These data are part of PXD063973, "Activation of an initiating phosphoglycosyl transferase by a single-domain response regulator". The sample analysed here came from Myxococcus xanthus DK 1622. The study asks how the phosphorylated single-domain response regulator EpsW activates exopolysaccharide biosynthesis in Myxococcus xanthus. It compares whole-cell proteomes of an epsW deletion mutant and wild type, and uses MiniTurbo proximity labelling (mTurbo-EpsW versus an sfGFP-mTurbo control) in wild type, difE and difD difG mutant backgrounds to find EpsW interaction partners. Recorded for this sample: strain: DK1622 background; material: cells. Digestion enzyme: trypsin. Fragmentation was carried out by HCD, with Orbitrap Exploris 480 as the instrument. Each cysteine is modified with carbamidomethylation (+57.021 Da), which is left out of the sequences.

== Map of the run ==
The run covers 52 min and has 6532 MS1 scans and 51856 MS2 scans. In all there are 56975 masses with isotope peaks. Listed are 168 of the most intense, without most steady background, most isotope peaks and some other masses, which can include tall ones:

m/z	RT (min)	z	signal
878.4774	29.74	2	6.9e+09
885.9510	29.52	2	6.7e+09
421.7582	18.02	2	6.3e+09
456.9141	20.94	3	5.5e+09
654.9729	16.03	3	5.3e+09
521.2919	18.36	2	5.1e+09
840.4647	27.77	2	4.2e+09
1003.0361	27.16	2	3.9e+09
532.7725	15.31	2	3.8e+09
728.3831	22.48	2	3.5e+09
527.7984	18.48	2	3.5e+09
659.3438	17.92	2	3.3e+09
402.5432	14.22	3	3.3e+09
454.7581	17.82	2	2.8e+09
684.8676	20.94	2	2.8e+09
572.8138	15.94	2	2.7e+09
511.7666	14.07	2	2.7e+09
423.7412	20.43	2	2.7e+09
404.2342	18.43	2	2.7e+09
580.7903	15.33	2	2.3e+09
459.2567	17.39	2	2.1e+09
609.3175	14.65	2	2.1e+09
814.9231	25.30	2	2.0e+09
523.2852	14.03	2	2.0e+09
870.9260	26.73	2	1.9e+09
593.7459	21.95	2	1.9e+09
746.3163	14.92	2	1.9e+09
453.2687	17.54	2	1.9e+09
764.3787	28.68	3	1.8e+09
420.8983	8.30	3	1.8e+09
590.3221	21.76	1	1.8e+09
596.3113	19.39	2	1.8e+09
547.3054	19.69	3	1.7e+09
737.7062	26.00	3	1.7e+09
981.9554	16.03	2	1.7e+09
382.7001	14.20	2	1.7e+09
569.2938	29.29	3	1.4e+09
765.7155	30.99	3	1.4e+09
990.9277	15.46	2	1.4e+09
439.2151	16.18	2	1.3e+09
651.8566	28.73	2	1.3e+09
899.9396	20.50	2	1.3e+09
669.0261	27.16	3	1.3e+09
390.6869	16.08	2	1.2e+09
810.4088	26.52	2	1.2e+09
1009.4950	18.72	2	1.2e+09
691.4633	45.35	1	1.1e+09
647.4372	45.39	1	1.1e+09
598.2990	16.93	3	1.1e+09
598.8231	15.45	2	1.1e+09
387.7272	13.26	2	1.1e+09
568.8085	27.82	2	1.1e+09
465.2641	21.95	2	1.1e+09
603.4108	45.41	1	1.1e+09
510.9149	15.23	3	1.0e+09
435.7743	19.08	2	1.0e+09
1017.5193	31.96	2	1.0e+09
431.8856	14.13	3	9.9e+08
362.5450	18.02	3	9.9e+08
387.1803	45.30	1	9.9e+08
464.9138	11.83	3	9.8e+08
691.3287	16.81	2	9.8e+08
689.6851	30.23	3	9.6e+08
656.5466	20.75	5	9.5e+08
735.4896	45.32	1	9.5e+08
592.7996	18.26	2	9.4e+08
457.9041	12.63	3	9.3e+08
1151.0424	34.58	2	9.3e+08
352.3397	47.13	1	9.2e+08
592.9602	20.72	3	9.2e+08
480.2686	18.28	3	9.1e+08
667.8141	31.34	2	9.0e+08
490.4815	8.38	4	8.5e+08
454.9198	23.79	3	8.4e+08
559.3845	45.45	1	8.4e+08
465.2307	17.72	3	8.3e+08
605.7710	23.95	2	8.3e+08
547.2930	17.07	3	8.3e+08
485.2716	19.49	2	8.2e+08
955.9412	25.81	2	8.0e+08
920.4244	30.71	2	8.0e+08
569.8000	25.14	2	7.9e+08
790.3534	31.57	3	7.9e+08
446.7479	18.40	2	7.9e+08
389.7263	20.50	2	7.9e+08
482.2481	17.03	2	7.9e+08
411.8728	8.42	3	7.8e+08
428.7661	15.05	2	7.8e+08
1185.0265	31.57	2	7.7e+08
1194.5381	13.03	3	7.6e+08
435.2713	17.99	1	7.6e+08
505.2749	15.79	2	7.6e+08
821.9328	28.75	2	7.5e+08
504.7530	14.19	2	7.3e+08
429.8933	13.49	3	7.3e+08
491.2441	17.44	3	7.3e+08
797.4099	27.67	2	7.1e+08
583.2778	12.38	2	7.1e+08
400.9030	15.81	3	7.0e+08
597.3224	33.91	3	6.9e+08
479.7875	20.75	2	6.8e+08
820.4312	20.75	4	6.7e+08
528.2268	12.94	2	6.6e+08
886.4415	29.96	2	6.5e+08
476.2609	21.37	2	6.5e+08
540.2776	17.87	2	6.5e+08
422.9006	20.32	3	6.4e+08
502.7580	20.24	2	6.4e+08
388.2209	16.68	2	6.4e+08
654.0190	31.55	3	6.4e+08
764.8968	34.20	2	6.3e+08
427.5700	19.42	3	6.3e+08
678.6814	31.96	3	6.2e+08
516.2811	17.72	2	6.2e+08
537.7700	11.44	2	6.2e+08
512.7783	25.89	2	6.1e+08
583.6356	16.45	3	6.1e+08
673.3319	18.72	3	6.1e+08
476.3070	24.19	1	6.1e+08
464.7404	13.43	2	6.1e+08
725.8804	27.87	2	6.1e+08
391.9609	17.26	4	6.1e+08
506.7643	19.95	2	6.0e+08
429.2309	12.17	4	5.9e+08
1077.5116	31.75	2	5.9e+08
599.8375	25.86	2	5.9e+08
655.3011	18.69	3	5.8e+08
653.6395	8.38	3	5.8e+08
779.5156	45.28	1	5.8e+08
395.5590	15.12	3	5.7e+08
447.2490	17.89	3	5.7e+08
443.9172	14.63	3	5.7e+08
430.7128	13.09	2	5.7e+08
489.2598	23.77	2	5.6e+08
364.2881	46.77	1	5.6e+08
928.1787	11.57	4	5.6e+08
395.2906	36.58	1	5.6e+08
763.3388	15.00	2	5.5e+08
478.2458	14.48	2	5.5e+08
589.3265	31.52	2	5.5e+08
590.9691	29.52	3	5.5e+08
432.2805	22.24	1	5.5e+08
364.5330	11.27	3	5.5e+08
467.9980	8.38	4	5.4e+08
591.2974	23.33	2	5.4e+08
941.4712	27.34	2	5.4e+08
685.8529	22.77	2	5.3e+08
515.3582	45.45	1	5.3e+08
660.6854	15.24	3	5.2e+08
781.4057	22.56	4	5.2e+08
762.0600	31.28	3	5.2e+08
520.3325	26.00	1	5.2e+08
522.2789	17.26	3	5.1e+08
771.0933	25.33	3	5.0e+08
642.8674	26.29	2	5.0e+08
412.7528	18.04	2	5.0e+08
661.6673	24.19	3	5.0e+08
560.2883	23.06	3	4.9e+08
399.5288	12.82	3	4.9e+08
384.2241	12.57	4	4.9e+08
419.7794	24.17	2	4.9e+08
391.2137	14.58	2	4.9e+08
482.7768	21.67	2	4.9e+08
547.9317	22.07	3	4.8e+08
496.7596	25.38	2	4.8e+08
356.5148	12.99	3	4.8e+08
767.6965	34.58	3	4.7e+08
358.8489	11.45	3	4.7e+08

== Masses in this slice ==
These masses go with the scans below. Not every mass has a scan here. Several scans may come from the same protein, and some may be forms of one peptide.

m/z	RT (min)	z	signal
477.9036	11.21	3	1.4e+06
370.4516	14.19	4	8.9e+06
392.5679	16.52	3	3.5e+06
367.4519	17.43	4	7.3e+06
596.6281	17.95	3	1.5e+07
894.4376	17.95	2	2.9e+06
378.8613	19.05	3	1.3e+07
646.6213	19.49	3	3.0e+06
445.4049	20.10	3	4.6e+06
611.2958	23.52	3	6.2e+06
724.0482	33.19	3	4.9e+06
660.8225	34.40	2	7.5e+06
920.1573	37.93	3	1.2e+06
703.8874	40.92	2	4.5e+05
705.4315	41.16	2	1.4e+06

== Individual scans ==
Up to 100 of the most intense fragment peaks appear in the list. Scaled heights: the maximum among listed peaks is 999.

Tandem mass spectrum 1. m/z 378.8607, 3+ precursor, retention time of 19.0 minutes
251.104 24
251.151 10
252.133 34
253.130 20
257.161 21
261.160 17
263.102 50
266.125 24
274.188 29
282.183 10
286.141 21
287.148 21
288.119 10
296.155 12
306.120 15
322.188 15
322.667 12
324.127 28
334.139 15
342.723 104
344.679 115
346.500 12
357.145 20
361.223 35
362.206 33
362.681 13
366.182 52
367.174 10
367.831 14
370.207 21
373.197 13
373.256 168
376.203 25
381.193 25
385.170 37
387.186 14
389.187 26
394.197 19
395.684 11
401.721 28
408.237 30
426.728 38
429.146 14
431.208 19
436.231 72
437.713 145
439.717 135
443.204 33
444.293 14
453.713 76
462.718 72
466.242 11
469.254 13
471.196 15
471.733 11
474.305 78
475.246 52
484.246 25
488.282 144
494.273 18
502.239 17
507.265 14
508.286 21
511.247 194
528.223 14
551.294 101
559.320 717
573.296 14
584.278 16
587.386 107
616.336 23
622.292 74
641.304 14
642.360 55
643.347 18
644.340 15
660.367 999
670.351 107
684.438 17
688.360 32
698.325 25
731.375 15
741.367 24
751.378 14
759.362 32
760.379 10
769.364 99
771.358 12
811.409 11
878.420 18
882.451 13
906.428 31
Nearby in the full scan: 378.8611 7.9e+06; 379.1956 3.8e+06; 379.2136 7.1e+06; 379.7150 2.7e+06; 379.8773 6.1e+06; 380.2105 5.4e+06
Ranked matches:
  LFDAHGLGAHP, probability 90%
Fragment annotation:
mz,ion
511.247,y(10)++
437.713,y(9)++
344.679,y(7)++
551.294,y(6)
688.360,y(7)
381.193,y(4)
253.130,y(2)
494.273,y(5)
502.239,y(10)-H2O++
261.160,b(2)
584.278,b(5)
641.304,b(6)
882.451,b(9)
811.409,b(8)

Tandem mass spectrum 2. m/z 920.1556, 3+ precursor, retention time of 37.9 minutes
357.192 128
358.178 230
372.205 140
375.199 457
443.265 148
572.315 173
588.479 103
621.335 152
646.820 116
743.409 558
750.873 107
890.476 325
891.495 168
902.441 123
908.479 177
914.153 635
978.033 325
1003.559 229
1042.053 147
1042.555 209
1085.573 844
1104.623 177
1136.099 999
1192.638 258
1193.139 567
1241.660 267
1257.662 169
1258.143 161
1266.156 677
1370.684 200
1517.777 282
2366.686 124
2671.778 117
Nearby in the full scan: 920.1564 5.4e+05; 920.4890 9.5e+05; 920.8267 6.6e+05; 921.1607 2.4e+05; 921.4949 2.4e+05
Ranked matches:
  QVFLTSQNPLLFEHTLFPSAEALR, probability 99%
Fragment annotation:
mz,ion
1136.099,b(20)++
1085.573,y(19)++
1266.156,y(22)++
914.153,prec-H2O+++
1193.139,y(21)++ M+1
743.409,y(7)
375.199,b(3)
978.033,y(17)++
890.476,y(8)
1517.777,b(13)
1241.660,y(11)
1192.638,y(21)++
358.178,b(3)-NH3
1003.559,y(9)
1042.555,y(18)++ M+1
1370.684,y(12)
1104.623,y(10)
572.315,b(5)-NH3
1257.662,y(22)-NH3++
621.335,y(11)++
1042.053,y(18)++
372.205,y(7)++
357.192,b(3)-H2O
750.873,y(13)-NH3++

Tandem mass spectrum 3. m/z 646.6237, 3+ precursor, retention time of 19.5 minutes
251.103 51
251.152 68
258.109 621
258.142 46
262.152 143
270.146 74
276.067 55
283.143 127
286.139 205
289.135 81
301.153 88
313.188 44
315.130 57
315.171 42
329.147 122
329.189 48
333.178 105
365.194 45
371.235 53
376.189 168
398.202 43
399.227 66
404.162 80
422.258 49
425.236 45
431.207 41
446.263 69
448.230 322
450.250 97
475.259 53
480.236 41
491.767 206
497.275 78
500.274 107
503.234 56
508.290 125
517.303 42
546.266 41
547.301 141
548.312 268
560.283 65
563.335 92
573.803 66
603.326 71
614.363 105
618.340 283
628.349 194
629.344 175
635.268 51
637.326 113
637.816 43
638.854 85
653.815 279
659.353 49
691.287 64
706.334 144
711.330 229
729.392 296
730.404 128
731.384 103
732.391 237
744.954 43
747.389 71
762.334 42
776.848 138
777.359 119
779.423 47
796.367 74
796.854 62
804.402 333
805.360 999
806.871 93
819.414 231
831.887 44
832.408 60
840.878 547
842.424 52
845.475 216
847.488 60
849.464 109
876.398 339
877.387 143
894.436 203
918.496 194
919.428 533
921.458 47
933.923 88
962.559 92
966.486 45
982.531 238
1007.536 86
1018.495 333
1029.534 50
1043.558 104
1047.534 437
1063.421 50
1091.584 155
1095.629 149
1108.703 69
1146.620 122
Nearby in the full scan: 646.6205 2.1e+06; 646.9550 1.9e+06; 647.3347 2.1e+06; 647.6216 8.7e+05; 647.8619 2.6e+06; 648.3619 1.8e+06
Ranked matches:
  ADAAGMDCKVDGEAVWSR, probability 99%
Fragment annotation:
mz,ion
805.360,y(14)++
258.109,b(3)
840.878,y(15)++
919.428,y(8)
876.398,y(16)++
1018.495,y(9)
804.402,y(7)
448.230,y(3)
618.340,y(5)
653.815,y(11)++
711.330,y(12)++
262.152,y(2)
547.301,y(4)
776.848,y(13)++
329.147,b(4)
301.153,a(4)
933.923,y(17)++
289.135,int. CK
404.162,int. DCK
796.367,y(14)-H2O++
747.389,y(6)
573.803,y(10)++
796.854,y(14)-NH3++
315.130,int. DAAG
276.067,int. DC
365.194,y(6)-H2O++
431.207,y(3)-NH3

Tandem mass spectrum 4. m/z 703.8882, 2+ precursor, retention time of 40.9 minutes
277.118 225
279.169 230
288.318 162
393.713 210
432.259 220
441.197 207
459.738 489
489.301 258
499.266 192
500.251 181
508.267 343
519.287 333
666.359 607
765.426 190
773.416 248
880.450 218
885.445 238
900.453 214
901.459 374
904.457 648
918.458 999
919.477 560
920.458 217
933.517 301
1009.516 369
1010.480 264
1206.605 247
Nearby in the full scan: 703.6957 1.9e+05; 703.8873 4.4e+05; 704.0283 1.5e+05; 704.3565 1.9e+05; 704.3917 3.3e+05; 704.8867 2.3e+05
Ranked matches:
  QVFLTSQNPLLF, probability 75%
  other, probability 25%
Fragment annotation:
mz,ion
918.458,b(8)
919.477,y(8)
901.459,b(8)-NH3
489.301,y(4)
279.169,y(2)
900.453,b(8)-H2O

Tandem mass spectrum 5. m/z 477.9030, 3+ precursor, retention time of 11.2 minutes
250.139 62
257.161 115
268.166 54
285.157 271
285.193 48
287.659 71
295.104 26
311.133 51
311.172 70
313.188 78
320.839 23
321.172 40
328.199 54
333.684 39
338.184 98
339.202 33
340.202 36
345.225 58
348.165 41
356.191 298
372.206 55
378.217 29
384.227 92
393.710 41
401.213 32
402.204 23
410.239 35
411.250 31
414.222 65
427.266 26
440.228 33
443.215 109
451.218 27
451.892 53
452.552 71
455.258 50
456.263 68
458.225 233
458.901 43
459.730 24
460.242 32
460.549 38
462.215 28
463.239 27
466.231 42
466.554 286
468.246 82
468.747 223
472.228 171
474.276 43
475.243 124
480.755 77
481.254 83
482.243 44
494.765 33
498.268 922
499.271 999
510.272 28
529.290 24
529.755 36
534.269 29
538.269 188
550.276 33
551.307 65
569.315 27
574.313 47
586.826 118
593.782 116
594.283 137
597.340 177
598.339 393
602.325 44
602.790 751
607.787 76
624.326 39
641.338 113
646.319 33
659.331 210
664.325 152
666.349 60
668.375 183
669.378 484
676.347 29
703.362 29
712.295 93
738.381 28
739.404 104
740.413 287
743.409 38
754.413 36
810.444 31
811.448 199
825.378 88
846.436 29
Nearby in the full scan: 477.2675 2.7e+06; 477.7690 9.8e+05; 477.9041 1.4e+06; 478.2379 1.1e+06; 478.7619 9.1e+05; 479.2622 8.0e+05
Ranked matches:
  NLEDRTEVHYR, probability 99%
Fragment annotation:
mz,ion
602.790,y(9)++
659.331,y(10)++
538.269,y(8)++
472.228,prec-NH3+++
594.283,y(9)-H2O++ M+1
475.243,y(3)
593.782,y(9)-H2O++
338.184,y(2)
481.254,y(7)++ M+1
480.755,y(7)++
287.659,y(4)++
574.313,y(4)
529.755,y(8)-NH3++
Probable co-eluting peptide: AAAAAVPPER, 2+, precursor 476.76. Ions: b(4) 285.157, b(5) 356.191, y(3) 401.213, y(4) 498.268, y(5) 597.340, y(6) 668.375, y(8) 810.444

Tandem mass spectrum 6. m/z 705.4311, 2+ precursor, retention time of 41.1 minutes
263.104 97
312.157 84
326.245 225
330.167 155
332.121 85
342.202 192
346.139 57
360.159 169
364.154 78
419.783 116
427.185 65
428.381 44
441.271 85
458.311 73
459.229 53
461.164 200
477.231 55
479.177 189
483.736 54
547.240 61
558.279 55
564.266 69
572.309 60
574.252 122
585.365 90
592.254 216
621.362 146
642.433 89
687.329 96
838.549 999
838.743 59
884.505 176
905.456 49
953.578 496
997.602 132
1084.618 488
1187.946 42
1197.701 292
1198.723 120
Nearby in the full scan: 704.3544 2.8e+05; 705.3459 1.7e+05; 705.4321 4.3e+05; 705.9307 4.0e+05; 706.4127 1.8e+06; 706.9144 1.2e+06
Ranked matches:
  VLLMDPVALGLLR, probability 99%
Fragment annotation:
mz,ion
838.549,y(8)
953.578,y(9)
1084.618,y(10)
1197.701,y(11)
326.245,b(3)
360.159,int. LMD
419.783,y(8)++
642.433,y(6)
312.157,int. DPV
458.311,y(4)
572.309,b(5)

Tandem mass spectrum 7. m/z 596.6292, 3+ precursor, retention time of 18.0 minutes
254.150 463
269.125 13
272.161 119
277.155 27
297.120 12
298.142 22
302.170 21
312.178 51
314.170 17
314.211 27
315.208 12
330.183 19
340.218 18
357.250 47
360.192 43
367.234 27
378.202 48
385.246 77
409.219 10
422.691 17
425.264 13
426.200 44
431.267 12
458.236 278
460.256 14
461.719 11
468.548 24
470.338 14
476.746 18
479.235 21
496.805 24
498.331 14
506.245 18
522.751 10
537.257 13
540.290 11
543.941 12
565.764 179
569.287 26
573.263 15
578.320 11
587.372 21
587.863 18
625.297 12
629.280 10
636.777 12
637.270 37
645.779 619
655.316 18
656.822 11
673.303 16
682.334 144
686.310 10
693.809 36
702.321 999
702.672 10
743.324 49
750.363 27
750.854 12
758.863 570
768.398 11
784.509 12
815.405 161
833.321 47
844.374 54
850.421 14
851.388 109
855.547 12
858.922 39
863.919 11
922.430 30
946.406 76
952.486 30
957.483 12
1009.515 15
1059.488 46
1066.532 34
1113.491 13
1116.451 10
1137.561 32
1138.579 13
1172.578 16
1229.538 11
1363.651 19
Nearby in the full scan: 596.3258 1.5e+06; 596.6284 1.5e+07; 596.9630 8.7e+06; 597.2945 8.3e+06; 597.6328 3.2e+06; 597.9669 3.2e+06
Ranked matches:
  ASLLLCGNTREDGPER, probability 99%
Fragment annotation:
mz,ion
702.321,y(12)++
645.779,y(11)++
758.863,y(13)++
254.150,b(3)-H2O
458.236,y(4)
565.764,y(10)++
815.405,y(14)++
272.161,b(3)
385.246,b(4)
357.250,a(4)
858.922,y(15)++
637.270,y(11)-NH3++
693.809,y(12)-NH3++
367.234,b(4)-H2O
506.245,y(13)+++
573.263,y(5)
498.331,b(5)
470.338,a(5)
537.257,y(9)++
1113.491,y(10)-NH3
543.941,y(14)+++
636.777,y(11)-H2O++
656.822,b(12)-H2O++
Probable co-eluting peptide: LANGAPEAGGPSLDDIHR, 3+, precursor 597.30. Ions: y(2) 312.178, y(3) 425.264, y(4) 540.290, y(5) 655.316, y(6) 768.398, y(8) 952.486, y(10) 1066.532, y(11) 1137.561

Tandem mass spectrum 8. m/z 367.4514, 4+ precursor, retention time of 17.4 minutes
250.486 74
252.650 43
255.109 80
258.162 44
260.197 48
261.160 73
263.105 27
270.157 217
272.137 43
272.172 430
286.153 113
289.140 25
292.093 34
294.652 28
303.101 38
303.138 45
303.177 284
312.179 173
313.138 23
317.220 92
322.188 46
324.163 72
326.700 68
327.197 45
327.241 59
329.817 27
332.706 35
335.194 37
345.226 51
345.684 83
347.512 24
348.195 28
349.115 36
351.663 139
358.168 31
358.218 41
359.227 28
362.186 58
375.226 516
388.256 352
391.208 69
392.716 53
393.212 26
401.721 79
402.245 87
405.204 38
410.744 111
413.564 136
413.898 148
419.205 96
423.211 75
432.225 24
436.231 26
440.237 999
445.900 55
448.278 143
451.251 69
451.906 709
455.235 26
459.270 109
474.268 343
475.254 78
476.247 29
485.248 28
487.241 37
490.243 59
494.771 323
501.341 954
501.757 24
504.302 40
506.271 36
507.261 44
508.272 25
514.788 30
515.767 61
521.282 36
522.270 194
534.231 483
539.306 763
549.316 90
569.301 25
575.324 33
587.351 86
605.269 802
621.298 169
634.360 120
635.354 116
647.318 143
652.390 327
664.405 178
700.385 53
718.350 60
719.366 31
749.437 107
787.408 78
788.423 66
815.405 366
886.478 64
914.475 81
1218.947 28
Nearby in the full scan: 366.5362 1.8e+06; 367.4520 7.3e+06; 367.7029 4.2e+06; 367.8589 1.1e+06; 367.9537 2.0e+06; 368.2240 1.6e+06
Ranked matches:
  LDRFDAPLVHQR, probability 99%
Fragment annotation:
mz,ion
440.237,y(3)
539.306,y(4)
451.906,y(11)+++
375.226,y(6)++
534.231,int. DRFD
815.405,b(7)
652.390,y(5)
303.177,y(2)
270.157,y(4)++
413.898,y(10)+++ M+1
647.318,b(5)
413.564,y(10)+++
286.153,y(2)-NH3
410.744,y(7)++
749.437,y(6)
419.205,int. DRF
787.408,a(7)
423.211,y(3)-NH3
250.486,y(6)+++
324.163,b(5)++
326.700,y(5)++
718.350,b(6)
490.243,int. RFDA
272.137,int. DR
263.105,int. FD

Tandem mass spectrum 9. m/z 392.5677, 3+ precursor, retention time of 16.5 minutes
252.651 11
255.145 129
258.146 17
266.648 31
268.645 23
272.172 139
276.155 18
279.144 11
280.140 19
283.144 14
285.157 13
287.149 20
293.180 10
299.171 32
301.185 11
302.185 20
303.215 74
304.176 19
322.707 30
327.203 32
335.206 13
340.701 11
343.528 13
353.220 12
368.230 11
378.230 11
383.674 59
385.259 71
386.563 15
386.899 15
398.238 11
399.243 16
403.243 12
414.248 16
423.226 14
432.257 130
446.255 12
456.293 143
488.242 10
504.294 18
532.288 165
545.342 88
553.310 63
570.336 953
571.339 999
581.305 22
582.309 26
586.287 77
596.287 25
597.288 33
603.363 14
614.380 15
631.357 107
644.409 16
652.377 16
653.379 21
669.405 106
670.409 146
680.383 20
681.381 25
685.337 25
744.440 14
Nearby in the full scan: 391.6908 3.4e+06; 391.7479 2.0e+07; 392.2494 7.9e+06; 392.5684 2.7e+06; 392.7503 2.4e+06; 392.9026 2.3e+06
Ranked matches:
  FRVEVLEKR, probability 99%
Fragment annotation:
mz,ion
532.288,b(4)
432.257,y(3)
631.357,b(5)
545.342,y(4)
303.215,y(2)
266.648,b(4)++
322.707,y(5)++
287.149,b(2)-NH3
304.176,b(2)
504.294,a(4)
644.409,y(5)
414.248,y(3)-H2O
386.899,prec-H2O+++ M+1
386.563,prec-H2O+++
744.440,b(6)
603.363,a(5)
403.243,b(3)

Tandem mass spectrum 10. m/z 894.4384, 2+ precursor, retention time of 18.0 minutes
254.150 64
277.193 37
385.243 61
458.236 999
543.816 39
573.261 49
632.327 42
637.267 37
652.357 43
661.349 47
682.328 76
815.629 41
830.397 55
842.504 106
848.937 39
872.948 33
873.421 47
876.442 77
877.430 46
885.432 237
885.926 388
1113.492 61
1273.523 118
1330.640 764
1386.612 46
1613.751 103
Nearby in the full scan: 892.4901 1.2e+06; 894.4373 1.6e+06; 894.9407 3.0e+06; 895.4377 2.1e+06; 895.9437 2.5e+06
Same neutral mass as scan 7, in a different charge state and at about the same time. Shared peaks include that scan's b(4), y(4) and y(5).
Ranked matches:
  ASLLLCGNTREDGPER, probability 90%
Fragment annotation:
mz,ion
458.236,y(4)
1330.640,b(12)
885.926,prec-NH3++
885.432,prec-H2O++
1273.523,y(11)-NH3
1613.751,b(15)
254.150,b(3)-H2O
385.243,b(4)
1113.492,y(10)-NH3
573.261,y(5)
1386.612,y(12)-NH3
637.267,y(11)-NH3++

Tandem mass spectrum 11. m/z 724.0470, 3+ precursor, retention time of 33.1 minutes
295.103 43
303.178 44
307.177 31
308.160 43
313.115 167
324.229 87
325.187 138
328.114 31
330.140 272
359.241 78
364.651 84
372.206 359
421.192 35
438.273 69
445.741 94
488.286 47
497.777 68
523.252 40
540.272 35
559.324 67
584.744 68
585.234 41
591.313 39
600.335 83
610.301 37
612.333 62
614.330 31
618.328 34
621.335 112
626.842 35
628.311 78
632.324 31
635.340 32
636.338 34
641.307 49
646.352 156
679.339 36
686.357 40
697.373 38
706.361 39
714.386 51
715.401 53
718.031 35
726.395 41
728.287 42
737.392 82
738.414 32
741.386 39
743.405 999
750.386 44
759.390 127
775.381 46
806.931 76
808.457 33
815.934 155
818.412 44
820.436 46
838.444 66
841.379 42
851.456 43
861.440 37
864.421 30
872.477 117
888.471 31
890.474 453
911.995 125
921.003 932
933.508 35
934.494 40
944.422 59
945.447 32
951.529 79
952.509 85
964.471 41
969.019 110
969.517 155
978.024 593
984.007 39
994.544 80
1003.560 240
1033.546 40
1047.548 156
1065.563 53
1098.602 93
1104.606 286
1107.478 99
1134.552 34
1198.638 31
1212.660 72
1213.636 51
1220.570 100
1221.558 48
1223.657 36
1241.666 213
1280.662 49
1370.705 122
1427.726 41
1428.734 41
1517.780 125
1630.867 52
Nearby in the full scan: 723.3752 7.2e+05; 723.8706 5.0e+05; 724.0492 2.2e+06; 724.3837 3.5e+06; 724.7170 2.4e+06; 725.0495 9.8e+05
Against scan 2, this peptide measures about 588.33 Da lighter. The peaks in common include scan 2's y(7)++, y(8), y(9), y(10), y(11), y(11)++, y(12) and y(17)++.
Ranked matches:
  SQNPLLFEHTLFPSAEALR, probability 99%
Fragment annotation:
mz,ion
743.405,y(7)
921.003,y(16)++
978.024,y(17)++
890.474,y(8)
372.206,y(7)++
1104.606,y(10)
330.140,b(3)
1003.560,y(9)
1241.666,y(11)
313.115,b(3)-NH3
646.352,y(6)
815.934,y(14)++
969.517,y(17)-NH3++
325.187,int. NPL
759.390,y(13)++
911.995,y(16)-H2O++
1517.780,y(13)
1370.705,y(12)
872.477,y(15)++
621.335,y(11)++
969.019,y(17)-H2O++
445.741,y(8)++
324.229,int. PLL
359.241,y(3)
806.931,y(14)-H2O++
438.273,int. NPLL
559.324,y(5)
612.333,y(11)-H2O++
1630.867,y(14)
1280.662,b(11)
488.286,y(4)
750.386,y(13)-H2O++
1428.734,b(12) M+1
1427.726,b(12)
523.252,b(5)-NH3
1033.546,y(18)-NH3++
1223.657,y(11)-H2O
636.338,b(6)-NH3
632.324,b(11)-NH3++

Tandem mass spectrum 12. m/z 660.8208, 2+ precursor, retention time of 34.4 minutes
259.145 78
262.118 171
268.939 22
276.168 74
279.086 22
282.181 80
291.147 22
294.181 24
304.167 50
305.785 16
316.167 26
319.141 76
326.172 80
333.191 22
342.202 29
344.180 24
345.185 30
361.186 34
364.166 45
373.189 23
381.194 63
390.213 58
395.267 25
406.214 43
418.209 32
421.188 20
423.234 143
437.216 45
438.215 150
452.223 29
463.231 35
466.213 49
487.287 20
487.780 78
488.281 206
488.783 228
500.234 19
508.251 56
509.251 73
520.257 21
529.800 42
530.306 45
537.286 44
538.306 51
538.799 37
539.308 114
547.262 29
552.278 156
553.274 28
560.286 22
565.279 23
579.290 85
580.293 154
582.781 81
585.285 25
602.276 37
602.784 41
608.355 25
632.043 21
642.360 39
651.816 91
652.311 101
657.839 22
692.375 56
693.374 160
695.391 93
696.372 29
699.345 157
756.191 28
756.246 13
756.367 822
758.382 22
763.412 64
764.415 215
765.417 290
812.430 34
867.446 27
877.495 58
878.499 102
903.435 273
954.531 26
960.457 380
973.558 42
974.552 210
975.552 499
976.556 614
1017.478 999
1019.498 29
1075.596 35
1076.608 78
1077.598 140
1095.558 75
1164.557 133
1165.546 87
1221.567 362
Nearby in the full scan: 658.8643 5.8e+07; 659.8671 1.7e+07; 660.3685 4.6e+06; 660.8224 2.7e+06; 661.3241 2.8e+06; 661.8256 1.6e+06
Ranked matches:
  VGFGGFGFEFTR, probability 99%
Fragment annotation:
mz,ion
1017.478,y(9)
756.367,y(6)
960.457,y(8)
1221.567,y(11)
903.435,y(7)
262.118,int. GFG
699.345,y(5)
552.278,y(4)
423.234,y(3)
1164.557,y(10)
652.311,prec-NH3++
651.816,prec-H2O++
582.781,y(10)++
259.145,y(2)-NH3
319.141,int. GFGG
276.168,y(2)
509.251,y(9)++
390.213,a(5)
304.167,b(3)
537.286,a(6)
406.214,y(3)-NH3
602.784,y(11)-NH3++
602.276,y(11)-H2O++
361.186,b(4)
418.209,b(5)
547.262,b(6)-H2O
452.223,y(7)++
565.279,b(6)
333.191,a(4)
500.234,y(9)-H2O++

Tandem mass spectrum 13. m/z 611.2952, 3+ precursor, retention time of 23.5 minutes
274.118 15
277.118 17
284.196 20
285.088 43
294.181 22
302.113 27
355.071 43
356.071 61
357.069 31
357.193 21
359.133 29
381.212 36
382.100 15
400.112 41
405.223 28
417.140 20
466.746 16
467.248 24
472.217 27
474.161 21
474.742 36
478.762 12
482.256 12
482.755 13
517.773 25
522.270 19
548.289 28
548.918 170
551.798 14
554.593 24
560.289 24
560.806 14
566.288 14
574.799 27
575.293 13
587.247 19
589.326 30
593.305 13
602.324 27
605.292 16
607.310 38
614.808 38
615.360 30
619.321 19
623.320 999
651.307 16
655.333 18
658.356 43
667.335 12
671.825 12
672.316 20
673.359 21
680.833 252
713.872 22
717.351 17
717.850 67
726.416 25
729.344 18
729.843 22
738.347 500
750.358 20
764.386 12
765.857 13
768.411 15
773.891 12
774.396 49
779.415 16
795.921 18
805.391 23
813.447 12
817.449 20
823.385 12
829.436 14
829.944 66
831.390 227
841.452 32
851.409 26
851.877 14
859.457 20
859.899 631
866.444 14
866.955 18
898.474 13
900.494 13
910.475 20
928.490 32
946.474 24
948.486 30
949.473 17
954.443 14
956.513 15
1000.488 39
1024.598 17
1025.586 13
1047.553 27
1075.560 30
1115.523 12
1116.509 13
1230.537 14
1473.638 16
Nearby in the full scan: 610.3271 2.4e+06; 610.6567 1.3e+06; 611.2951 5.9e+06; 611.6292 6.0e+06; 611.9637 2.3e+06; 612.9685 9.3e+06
Ranked matches:
  LGWDDPNAGRVEFEAR, probability 99%
Fragment annotation:
mz,ion
623.320,y(11)++
859.899,y(15)++
738.347,y(13)++
680.833,y(12)++
831.390,y(14)++
614.808,y(11)-NH3++
359.133,int. GWD
472.217,b(4)
302.113,int. WD
574.799,y(10)++
517.773,y(9)++
554.593,y(14)+++
946.474,y(8)-NH3
729.843,y(13)-NH3++
357.193,b(3)
474.161,int. GWDD
672.316,y(12)-NH3++
417.140,int. WDD
522.270,y(4)
587.247,b(5)
729.344,b(13)++
277.118,int. EF
605.292,prec-H2O+++
651.307,y(5)
274.118,int. WD-CO
482.755,y(8)++ M+1
482.256,y(8)++
671.825,y(12)-H2O++

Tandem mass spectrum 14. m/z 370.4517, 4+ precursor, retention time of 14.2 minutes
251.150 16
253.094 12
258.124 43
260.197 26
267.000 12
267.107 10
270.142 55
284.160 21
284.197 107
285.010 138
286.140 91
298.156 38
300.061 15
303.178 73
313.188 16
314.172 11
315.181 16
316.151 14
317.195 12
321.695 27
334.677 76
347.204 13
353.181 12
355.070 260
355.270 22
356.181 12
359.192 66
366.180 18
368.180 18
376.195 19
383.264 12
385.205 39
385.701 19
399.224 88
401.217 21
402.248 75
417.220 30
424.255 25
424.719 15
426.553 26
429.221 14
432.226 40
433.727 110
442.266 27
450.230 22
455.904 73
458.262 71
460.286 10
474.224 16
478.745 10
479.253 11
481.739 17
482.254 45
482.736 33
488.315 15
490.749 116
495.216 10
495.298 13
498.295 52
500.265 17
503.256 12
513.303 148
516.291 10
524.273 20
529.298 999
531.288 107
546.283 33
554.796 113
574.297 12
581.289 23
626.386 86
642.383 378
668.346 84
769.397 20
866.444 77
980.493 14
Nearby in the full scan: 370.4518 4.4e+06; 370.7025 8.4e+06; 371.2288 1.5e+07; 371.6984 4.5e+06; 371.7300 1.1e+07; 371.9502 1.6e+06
Ranked matches:
  IAWKNPTHEVAGR, probability 99%
Fragment annotation:
mz,ion
490.749,y(9)++
554.796,y(10)++
433.727,y(8)++
531.288,y(5)
668.346,y(6)
866.444,y(8)
334.677,y(6)++
402.248,y(4)
455.904,y(12)+++
303.178,y(3)
432.226,y(11)+++
385.205,y(7)++
546.283,y(10)-NH3++
769.397,y(7)
376.195,y(7)-H2O++
366.180,int. HEV
500.265,int. AWKN
481.739,y(9)-H2O++
424.719,y(8)-H2O++
429.221,int. WKN
980.493,y(9)
Probable co-eluting peptide: VLAVDPK, 2+, precursor 371.23. Ions: b(3) 284.197, y(3) 359.192, b(4) 383.264, y(4) 458.262, b(5) 498.295, y(5) 529.298, y(6) 642.383

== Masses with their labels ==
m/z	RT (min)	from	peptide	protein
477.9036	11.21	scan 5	NLEDRTEVHYR	Iron-sulfur cluster-binding protein, Rieske family (Q1CYB2)
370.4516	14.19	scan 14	IAWKNPTHEVAGR	Uncharacterized protein (Q1CZ44)
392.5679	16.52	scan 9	FRVEVLEKR	Uncharacterized protein (Q1CZ44)
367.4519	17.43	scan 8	LDRFDAPLVHQR	Iron-sulfur cluster-binding protein, Rieske family (Q1CYB2)
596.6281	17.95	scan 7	ASLLLCGNTREDGPER	Uncharacterized protein (Q1CZ44)
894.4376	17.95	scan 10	ASLLLCGNTREDGPER	Uncharacterized protein (Q1CZ44)
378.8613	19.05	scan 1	LFDAHGLGAHP	Uncharacterized protein (Q1CZ44)
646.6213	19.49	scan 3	ADAAGMDCKVDGEAVWSR	Uncharacterized protein (Q1CZ44)
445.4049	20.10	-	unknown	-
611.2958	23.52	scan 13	LGWDDPNAGRVEFEAR	Iron-sulfur cluster-binding protein, Rieske family (Q1CYB2)
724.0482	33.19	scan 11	SQNPLLFEHTLFPSAEALR	Uncharacterized protein (Q1CZ44)
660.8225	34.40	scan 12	VGFGGFGFEFTR	Uncharacterized protein (Q1CZ44)
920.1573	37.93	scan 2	QVFLTSQNPLLFEHTLFPSAEALR	Uncharacterized protein (Q1CZ44)
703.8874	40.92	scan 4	QVFLTSQNPLLF (uncertain)	Uncharacterized protein (Q1CZ44), if the peptide is right
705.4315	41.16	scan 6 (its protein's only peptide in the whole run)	VLLMDPVALGLLR	Sigma-54 dependent transcriptional regulator, Fis family (Q1D007) (rests on one peptide)

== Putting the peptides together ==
- Scans 1, 2, 3, 7, 9, 10, 11, 12 and 14: 8 peptides of Uncharacterized protein (MXAN_6198, Q1CZ44). These scans cover residues 172-189, 313-321, 329-340 and 397-460 of its 471 residues. Scan 4 may belong here too.
- Scans 5, 8 and 13: 3 peptides of Iron-sulfur cluster-binding protein, Rieske family (MXAN_6489, Q1CYB2). These scans cover residues 163-189 and 310-321 of its 349 residues.